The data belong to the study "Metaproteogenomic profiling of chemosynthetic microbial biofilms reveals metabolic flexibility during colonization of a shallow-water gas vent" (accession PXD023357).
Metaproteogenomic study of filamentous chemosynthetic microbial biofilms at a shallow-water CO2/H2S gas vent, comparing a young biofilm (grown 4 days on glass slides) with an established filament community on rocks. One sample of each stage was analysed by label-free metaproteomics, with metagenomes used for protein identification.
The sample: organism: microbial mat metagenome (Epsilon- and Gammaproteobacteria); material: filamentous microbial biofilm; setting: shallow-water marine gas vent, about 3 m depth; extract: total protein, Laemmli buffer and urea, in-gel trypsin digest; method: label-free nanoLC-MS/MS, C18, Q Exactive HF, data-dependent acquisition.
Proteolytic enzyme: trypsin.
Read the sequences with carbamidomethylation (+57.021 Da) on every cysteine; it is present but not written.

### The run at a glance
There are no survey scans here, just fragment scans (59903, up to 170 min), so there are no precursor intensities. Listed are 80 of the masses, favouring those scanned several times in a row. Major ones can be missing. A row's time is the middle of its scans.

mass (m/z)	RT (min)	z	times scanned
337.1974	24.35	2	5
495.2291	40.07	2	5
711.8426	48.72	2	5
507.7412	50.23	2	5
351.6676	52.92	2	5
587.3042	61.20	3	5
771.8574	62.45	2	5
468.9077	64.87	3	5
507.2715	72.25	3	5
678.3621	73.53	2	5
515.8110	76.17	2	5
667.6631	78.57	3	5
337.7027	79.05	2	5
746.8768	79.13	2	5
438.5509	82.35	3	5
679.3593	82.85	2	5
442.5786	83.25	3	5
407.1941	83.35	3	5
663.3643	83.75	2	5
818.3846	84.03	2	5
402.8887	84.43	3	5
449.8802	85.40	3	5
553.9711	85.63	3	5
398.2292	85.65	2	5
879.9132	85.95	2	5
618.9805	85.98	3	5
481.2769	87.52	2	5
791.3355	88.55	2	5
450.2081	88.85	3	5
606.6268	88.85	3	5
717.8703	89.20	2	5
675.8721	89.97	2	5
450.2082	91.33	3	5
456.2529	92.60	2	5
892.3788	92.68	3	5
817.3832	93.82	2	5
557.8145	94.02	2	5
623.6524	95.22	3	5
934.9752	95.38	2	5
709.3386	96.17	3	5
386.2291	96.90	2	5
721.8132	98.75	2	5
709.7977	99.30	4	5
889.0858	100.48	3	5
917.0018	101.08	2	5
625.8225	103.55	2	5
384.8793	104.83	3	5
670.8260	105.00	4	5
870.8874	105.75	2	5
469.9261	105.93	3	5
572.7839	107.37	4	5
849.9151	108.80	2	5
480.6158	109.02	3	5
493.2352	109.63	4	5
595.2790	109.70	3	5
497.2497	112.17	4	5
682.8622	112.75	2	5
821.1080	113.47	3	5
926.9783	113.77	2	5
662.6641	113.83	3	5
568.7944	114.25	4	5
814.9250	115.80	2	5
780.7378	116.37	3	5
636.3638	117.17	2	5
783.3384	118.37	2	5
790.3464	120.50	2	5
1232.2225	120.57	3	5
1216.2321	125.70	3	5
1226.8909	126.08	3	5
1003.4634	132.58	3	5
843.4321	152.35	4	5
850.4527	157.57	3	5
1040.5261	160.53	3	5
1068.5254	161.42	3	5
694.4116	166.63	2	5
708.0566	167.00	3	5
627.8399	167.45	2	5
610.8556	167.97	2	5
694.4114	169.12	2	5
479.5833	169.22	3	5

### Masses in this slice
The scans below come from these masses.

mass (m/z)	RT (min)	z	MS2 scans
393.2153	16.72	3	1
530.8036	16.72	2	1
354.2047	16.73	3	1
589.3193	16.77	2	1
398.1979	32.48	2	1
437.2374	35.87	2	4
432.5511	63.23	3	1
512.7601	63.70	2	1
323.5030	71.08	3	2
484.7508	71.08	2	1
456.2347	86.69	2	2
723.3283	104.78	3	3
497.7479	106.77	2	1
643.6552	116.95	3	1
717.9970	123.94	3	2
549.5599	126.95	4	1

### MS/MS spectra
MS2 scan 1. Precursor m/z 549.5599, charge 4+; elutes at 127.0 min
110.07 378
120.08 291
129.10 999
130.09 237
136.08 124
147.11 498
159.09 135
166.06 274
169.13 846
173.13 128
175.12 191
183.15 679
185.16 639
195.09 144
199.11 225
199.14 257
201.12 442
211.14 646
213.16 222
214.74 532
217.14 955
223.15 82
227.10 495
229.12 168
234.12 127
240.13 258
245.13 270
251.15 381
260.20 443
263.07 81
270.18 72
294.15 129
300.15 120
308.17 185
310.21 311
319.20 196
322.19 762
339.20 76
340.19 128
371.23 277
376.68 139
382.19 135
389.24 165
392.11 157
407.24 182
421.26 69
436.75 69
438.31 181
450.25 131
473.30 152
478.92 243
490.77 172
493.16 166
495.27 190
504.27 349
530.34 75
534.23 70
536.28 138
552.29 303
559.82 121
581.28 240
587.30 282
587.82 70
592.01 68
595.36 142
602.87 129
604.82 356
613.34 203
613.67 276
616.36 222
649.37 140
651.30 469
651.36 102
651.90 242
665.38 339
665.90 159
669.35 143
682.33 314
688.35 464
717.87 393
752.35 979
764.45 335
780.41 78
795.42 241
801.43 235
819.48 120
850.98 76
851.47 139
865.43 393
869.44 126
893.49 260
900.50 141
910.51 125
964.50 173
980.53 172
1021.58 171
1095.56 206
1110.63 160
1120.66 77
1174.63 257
Plausible peptides:
1) LMIHGLVEKPIVLTM[+15.9949]DELK: very high
Matched peaks:
147.11,y1+
260.20,y2+
389.24,y3+
504.27,y4+
651.30,y5+
752.35,y6+
376.68,y6++
865.43,y7+
964.50,y8+
1174.63,y10+
587.82,y10++
850.98,y15++
613.34,y16+++
245.13,b2+
495.27,b4+
552.29,b5+
665.38,b6+
764.45,b7+
893.49,b8+
1021.58,b9+
559.82,b10++
616.36,b11++
665.90,b12++
129.10,y1-H2O+
130.09,y1-NH3+
371.23,y3-H2O+
587.30,y5-CH4SO+
688.35,y6-CH4SO+
801.43,y7-CH4SO+
900.50,y8-CH4SO+
1110.63,y10-CH4SO+
217.14,a2+
270.18,int GLV
308.17,int IHG
310.21,int PIV
382.19,int MIH
392.11,int M[+15.9949]DE
407.24,int HGLV
421.26,int IHGL
438.31,int KPIV
493.16,int TM[+15.9949]DE
110.07,H immonium
613.67,y16+++ isotope
851.47,y15++ isotope

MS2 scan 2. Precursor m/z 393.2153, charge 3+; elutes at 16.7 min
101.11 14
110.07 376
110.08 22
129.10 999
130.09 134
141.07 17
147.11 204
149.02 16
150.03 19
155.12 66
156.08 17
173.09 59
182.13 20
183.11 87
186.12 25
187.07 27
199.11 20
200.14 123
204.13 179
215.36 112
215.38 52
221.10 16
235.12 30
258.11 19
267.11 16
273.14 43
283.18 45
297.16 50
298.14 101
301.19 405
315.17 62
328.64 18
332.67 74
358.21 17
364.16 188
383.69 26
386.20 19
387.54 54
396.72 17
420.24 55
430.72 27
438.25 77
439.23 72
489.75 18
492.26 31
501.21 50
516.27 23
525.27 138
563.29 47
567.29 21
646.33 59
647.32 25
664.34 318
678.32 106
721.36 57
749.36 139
Plausible peptides:
1) KADAKPEHPGK: very high
Matched peaks:
147.11,y1+
204.13,y2+
301.19,y3+
438.25,y4+
567.29,y5+
664.34,y6+
332.67,y6++
396.72,y7++
489.75,y9++
525.27,y10++
200.14,b2+
315.17,b3+
386.20,b4+
439.23,b8++
516.27,b10++
129.10,y1-H2O+
130.09,y1-NH3+
186.12,y2-H2O+
283.18,y3-H2O+
420.24,y4-H2O+
646.33,y6-H2O+
647.32,y6-NH3+
182.13,b2-H2O+
183.11,b2-NH3+
297.16,b3-H2O+
298.14,b3-NH3+
430.72,b8-NH3++
101.11,a1+
358.21,a4+
387.54,precursor-NH3+++
187.07,int AD
235.12,int HP
258.11,int ADA
267.11,int EH
364.16,int PEH
492.26,int KPEH
110.07,H immonium

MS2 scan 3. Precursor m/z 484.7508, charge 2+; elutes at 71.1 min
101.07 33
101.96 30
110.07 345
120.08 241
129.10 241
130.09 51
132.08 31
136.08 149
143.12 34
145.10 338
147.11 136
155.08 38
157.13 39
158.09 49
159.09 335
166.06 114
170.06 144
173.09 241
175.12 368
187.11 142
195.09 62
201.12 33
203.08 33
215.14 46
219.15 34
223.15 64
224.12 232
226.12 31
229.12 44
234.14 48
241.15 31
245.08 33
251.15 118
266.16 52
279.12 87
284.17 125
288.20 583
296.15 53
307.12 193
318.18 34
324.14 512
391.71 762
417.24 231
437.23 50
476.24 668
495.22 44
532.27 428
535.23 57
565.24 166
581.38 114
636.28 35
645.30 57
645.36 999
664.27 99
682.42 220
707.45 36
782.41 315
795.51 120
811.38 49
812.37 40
Plausible peptides:
1) WHIDEIR: very high
Matched peaks:
175.12,y1+
288.20,y2+
417.24,y3+
532.27,y4+
645.36,y5+
782.41,y6+
391.71,y6++
324.14,b2+
437.23,b3+
158.09,y1-NH3+
296.15,a2+
476.24,precursor-NH3++
201.12,int ID-CO
223.15,int HI-CO
229.12,int ID
245.08,int DE
251.15,int HI
495.22,int HIDE
110.07,H immonium
159.09,W immonium

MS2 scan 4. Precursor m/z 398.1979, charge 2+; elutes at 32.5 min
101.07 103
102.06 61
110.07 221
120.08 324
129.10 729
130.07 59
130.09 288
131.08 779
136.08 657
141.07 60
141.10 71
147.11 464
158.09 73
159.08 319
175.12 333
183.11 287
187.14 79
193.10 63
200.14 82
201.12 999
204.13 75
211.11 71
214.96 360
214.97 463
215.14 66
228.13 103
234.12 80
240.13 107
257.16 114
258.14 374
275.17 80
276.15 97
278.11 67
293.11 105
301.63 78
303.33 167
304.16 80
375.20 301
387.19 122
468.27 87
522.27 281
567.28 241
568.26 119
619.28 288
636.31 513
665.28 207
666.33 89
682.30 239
Plausible peptides:
1) SANFAER picked at isotope +1: high
Matched peaks:
175.12,y1+
304.16,y2+
375.20,y3+
522.27,y4+
636.31,y5+
159.08,b2+
158.09,y1-NH3+
619.28,y5-NH3+
141.07,b2-H2O+
131.08,a2+
102.06,E immonium
120.08,F immonium

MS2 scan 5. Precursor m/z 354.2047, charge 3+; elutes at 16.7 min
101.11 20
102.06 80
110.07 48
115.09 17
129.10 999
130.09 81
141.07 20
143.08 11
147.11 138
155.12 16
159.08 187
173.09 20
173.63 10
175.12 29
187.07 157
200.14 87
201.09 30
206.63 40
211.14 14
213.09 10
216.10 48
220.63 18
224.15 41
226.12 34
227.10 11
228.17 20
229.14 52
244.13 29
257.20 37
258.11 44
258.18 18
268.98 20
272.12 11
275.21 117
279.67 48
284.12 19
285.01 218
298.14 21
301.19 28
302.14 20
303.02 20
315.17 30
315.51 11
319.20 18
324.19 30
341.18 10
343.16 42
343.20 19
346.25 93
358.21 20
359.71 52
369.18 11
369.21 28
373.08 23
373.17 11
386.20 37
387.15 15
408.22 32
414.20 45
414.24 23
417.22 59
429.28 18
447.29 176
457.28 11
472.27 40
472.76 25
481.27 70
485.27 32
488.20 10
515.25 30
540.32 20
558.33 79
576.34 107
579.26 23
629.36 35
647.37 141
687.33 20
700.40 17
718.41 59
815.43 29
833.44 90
Plausible peptides:
1) VKDAAETAKK: very high
Matched peaks:
147.11,y1+
275.21,y2+
346.25,y3+
173.63,y3++
447.29,y4+
224.15,y4++
576.34,y5+
647.37,y6+
324.19,y6++
718.41,y7+
359.71,y7++
833.44,y8+
417.22,y8++
481.27,y9++
228.17,b2+
343.20,b3+
414.24,b4+
485.27,b5+
129.10,y1-H2O+
130.09,y1-NH3+
257.20,y2-H2O+
258.18,y2-NH3+
429.28,y4-H2O+
558.33,y5-H2O+
279.67,y5-H2O++
629.36,y6-H2O+
700.40,y7-H2O+
815.43,y8-H2O+
408.22,y8-H2O++
472.27,y9-H2O++
472.76,y9-NH3++
211.14,b2-NH3+
457.28,a5+
258.11,int DAA
272.12,int AAE
284.12,int AET-H2O
301.19,int TAK
302.14,int AET
315.17,int KDA
373.17,int AAET
386.20,int KDAA
387.15,int DAAE
101.11,K immonium
102.06,E immonium

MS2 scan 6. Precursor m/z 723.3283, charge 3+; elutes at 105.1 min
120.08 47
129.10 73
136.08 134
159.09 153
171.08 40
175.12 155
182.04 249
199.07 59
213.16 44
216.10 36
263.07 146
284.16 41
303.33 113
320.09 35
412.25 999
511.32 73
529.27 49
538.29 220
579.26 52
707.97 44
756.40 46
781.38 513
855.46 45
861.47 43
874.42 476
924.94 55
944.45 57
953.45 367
Plausible peptides:
1) DM[+15.9949]GTWLEEDNIYRPQER: high
Matched peaks:
175.12,y1+
529.27,y4+
538.29,y8++
781.38,y12++
874.42,y13++
924.94,y14++
953.45,y15++
263.07,b2+
320.09,b3+
944.45,y15-H2O++
199.07,b2-CH4SO+
136.08,Y immonium
159.09,W immonium

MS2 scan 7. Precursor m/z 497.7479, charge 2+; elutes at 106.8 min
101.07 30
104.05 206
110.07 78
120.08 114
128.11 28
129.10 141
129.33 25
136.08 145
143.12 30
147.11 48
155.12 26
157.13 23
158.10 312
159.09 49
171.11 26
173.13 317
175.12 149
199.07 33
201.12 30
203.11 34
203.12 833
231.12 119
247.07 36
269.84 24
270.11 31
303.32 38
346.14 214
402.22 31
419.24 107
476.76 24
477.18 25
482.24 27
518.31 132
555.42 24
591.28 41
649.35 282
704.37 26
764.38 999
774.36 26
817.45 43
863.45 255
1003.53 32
Plausible peptides:
1) MVDMVMIR: very high
Matched peaks:
175.12,y1+
419.24,y3+
518.31,y4+
649.35,y5+
764.38,y6+
863.45,y7+
231.12,b2+
346.14,b3+
477.18,b4+
402.22,y3-NH3+
203.12,a2+
247.07,int DM
104.05,M immonium

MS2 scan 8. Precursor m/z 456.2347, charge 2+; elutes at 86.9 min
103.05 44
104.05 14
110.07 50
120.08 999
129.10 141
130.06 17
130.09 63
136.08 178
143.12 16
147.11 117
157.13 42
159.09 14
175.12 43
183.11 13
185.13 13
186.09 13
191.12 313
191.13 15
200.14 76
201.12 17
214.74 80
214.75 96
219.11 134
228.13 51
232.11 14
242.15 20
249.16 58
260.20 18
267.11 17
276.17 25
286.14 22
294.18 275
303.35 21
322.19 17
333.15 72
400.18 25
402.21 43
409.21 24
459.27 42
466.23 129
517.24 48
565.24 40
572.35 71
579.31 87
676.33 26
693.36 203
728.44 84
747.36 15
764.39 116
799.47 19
Plausible peptides:
1) FANLGDFK: very high
Matched peaks:
147.11,y1+
294.18,y2+
409.21,y3+
466.23,y4+
579.31,y5+
693.36,y6+
764.39,y7+
219.11,b2+
333.15,b3+
129.10,y1-H2O+
130.09,y1-NH3+
276.17,y2-H2O+
676.33,y6-NH3+
191.12,a2+
186.09,int AN
200.14,int NL-CO
228.13,int NL
286.14,int LGD
400.18,int NLGD
120.08,F immonium

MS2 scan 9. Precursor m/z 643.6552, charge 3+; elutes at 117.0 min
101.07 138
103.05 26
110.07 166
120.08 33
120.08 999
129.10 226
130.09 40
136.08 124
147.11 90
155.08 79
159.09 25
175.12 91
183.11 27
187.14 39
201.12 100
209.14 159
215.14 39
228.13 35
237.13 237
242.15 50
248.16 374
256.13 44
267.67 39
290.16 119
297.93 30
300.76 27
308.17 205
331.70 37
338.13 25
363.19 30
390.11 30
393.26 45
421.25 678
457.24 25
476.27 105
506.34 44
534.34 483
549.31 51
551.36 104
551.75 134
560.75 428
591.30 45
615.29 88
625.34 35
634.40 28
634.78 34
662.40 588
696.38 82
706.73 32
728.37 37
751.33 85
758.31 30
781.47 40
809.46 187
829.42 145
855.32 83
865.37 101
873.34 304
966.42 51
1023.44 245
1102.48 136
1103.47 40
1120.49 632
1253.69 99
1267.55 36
Plausible peptides:
1) HVAILQFPGTNCDLDTK: very high
Matched peaks:
147.11,y1+
248.16,y2+
363.19,y3+
476.27,y4+
591.30,y5+
751.33,y6+
865.37,y7+
966.42,y8+
1023.44,y9+
1120.49,y10+
560.75,y10++
1267.55,y11+
237.13,b2+
308.17,b3+
421.25,b4+
534.34,b5+
267.67,b5++
662.40,b6+
331.70,b6++
809.46,b7+
129.10,y1-H2O+
130.09,y1-NH3+
1102.48,y10-H2O+
1103.47,y10-NH3+
551.75,y10-H2O++
290.16,b3-H2O+
209.14,a2+
393.26,a4+
506.34,a5+
634.40,a6+
781.47,a7+
155.08,int PG
242.15,int LQ
256.13,int PGT
390.11,int NCD
101.07,Q immonium
110.07,H immonium
120.08,F immonium

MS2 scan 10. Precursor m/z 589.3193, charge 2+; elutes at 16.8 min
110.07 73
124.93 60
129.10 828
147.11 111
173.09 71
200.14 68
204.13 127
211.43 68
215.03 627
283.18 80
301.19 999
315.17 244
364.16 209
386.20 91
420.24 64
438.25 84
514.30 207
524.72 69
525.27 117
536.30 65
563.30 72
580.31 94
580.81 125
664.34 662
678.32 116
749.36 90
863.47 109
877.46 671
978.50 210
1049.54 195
Same neutral mass as scan 2, in a different charge state and at about the same time. Recurring here: scan 2's b3+, b4+, y1+, y2+, y3+, y4+, y6+ and y10++.
Plausible peptides:
1) KADAKPEHPGK: very high
Matched peaks:
147.11,y1+
204.13,y2+
301.19,y3+
438.25,y4+
664.34,y6+
863.47,y8+
978.50,y9+
1049.54,y10+
525.27,y10++
200.14,b2+
315.17,b3+
386.20,b4+
514.30,b5+
877.46,b8+
129.10,y1-H2O+
283.18,y3-H2O+
420.24,y4-H2O+
580.31,precursor-H2O++
580.81,precursor-NH3++
364.16,int PEH
110.07,H immonium

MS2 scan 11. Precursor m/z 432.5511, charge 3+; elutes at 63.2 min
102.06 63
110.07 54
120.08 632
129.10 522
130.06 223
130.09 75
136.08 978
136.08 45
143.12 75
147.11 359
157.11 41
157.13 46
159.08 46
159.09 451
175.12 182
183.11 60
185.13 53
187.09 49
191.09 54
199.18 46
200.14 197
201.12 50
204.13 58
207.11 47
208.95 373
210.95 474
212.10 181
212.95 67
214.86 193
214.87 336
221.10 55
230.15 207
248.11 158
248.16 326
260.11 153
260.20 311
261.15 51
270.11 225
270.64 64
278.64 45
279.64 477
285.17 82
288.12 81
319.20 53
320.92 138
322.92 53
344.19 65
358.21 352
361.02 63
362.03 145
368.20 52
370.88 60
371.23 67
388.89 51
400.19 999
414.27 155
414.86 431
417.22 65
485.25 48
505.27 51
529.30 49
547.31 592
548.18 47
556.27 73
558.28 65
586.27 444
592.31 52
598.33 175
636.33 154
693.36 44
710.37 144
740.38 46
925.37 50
Plausible peptides:
1) RQDWYGTELK: very high
Matched peaks:
147.11,y1+
260.20,y2+
547.31,y5+
710.37,y6+
285.17,b2+
400.19,b3+
586.27,b4+
129.10,y1-H2O+
130.09,y1-NH3+
371.23,y3-H2O+
529.30,y5-H2O+
558.28,a4+
270.11,int GTE-H2O
288.12,int GTE
102.06,E immonium
136.08,Y immonium
159.09,W immonium

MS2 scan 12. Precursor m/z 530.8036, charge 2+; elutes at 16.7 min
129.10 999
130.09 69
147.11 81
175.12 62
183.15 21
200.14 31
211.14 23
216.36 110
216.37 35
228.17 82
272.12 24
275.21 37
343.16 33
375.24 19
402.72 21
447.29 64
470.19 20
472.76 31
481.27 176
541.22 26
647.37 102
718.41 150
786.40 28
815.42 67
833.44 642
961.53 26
The same neutral mass as scan 5, in a different charge state and at about the same time. The peaks in common include scan 5's b2+, y1+, y2+, y4+, y6+, y7+, y8+ and y9++.
Plausible peptides:
1) VKDAAETAKK: very high
Matched peaks:
147.11,y1+
275.21,y2+
447.29,y4+
647.37,y6+
718.41,y7+
833.44,y8+
961.53,y9+
481.27,y9++
228.17,b2+
786.40,b8+
129.10,y1-H2O+
130.09,y1-NH3+
815.42,y8-H2O+
472.76,y9-NH3++
211.14,b2-NH3+
200.14,int AK
272.12,int AAE

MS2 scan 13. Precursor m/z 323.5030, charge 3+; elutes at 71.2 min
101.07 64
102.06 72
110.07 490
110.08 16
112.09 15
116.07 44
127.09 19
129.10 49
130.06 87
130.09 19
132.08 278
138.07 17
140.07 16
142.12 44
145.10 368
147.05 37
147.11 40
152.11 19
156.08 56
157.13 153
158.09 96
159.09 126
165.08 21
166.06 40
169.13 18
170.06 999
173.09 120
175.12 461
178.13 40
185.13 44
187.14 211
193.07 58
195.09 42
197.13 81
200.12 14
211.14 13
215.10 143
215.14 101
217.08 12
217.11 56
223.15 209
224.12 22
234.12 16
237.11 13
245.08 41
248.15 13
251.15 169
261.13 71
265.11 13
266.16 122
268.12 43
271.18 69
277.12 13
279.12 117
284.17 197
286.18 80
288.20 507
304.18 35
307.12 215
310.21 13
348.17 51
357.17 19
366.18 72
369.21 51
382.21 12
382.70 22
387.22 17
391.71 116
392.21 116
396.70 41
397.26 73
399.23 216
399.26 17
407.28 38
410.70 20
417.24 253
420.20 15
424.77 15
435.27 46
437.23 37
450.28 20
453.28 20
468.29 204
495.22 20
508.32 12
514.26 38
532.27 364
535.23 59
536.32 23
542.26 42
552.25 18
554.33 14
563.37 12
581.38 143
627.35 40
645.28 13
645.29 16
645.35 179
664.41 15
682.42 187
The same neutral mass as scan 3, at another charge and at about the same time. The peaks in common include that scan's b3+, y1+, y2+, y3+, y4+, y5+ and y6++.
Plausible peptides:
1) WHIDEIR: very high
Matched peaks:
175.12,y1+
288.20,y2+
417.24,y3+
532.27,y4+
645.35,y5+
391.71,y6++
437.23,b3+
552.25,b4+
158.09,y1-NH3+
271.18,y2-NH3+
399.23,y3-H2O+
200.12,y3-H2O++
514.26,y4-H2O+
627.35,y5-H2O+
382.70,y6-H2O++
366.18,int HID
495.22,int HIDE
102.06,E immonium
110.07,H immonium
112.09,R-NH3 immonium
159.09,W immonium
392.21,y6++ isotope
Probable second peptide in the scan: TALTLALHK [z=3] - y1+ 147.11, b2+ 173.09, y2+ 284.17, b3+ 286.18, b4+ 387.22, y3+ 397.26, y4+ 468.29, y5+ 581.38, y6+ 682.42

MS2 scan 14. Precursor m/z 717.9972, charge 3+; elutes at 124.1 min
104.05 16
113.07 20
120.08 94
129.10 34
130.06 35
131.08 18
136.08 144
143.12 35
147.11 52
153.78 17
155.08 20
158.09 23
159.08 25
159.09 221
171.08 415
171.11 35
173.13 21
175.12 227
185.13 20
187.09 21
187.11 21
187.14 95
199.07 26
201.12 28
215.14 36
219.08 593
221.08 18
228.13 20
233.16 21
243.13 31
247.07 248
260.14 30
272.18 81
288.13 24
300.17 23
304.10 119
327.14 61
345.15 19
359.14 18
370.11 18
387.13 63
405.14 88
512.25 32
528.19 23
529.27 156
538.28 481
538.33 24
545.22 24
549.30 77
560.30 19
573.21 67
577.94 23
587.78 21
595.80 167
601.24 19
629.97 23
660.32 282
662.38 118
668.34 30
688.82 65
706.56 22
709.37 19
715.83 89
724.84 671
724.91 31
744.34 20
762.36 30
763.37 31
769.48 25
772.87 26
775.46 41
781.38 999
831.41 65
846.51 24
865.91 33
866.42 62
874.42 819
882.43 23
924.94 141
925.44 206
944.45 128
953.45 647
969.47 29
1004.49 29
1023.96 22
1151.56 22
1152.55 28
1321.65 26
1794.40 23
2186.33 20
Relative to scan 6, the neutral mass is about 15.99 Da lighter. Shared peaks include scan 6's y1+, y4+, y8++, y12++, y13++, y14++ and y15++. Moved by the same mass: scan 6's b2+ to 247.07, b3+ to 304.10.
Plausible peptides:
1) DMGTWLEEDNIYRPQER: very high
Matched peaks:
175.12,y1+
529.27,y4+
538.28,y8++
595.80,y9++
660.32,y10++
724.84,y11++
781.38,y12++
874.42,y13++
924.94,y14++
953.45,y15++
247.07,b2+
304.10,b3+
405.14,b4+
158.09,y1-NH3+
512.25,y4-NH3+
668.34,y5-NH3+
831.41,y6-NH3+
715.83,y11-H2O++
772.87,y12-NH3++
865.91,y13-NH3++
944.45,y15-H2O++
387.13,b4-H2O+
573.21,b5-H2O+
219.08,a2+
131.08,int GT-CO
159.08,int GT
215.14,int LE-CO
228.13,int NI
243.13,int LE
260.14,int TW-CO
272.18,int WL-CO
288.13,int TW
300.17,int WL
327.14,int GTW-H2O
345.15,int GTW
104.05,M immonium
136.08,Y immonium
159.09,W immonium
866.42,y13-NH3++ isotope
925.44,y14++ isotope

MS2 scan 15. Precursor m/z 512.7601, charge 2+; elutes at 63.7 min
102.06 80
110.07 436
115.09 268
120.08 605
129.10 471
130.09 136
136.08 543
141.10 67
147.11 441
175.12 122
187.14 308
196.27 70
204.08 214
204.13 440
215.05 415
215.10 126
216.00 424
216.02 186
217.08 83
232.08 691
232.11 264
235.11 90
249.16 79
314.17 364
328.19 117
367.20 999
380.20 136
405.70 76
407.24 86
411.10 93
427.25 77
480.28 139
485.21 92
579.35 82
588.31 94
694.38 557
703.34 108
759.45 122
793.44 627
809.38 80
Plausible peptides:
1) ACVDVIYGK: very high
Matched peaks:
147.11,y1+
204.13,y2+
367.20,y3+
480.28,y4+
579.35,y5+
694.38,y6+
793.44,y7+
232.08,b2+
129.10,y1-H2O+
130.09,y1-NH3+
204.08,a2+
215.10,int VD
314.17,int VDV
328.19,int DVI
427.25,int VDVI
136.08,Y immonium

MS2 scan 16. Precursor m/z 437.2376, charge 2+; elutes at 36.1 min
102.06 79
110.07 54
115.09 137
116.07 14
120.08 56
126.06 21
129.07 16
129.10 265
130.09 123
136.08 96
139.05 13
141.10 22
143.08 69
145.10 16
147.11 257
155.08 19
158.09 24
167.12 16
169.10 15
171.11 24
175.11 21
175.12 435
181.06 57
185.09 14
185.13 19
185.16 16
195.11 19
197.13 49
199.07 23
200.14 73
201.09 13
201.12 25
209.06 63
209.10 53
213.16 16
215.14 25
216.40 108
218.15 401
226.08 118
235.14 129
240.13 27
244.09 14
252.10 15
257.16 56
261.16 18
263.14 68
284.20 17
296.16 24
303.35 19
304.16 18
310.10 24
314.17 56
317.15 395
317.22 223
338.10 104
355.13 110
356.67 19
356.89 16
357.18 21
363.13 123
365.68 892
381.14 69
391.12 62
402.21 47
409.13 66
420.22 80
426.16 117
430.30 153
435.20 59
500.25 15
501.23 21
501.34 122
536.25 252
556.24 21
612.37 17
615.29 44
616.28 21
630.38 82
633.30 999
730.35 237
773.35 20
Plausible peptides: unassigned

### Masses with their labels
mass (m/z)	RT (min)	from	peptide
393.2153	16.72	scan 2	KADAKPEHPGK
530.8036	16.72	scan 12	VKDAAETAKK
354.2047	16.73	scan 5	VKDAAETAKK
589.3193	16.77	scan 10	KADAKPEHPGK
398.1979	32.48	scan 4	SANFAER picked at isotope +1
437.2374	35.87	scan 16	unlabelled
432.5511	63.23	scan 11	RQDWYGTELK
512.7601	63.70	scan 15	ACVDVIYGK
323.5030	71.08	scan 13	WHIDEIR
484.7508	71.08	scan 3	WHIDEIR
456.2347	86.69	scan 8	FANLGDFK
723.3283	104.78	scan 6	DM[+15.9949]GTWLEEDNIYRPQER
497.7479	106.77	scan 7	MVDMVMIR
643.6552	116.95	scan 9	HVAILQFPGTNCDLDTK
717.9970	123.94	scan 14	DMGTWLEEDNIYRPQER
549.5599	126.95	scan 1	LMIHGLVEKPIVLTM[+15.9949]DELK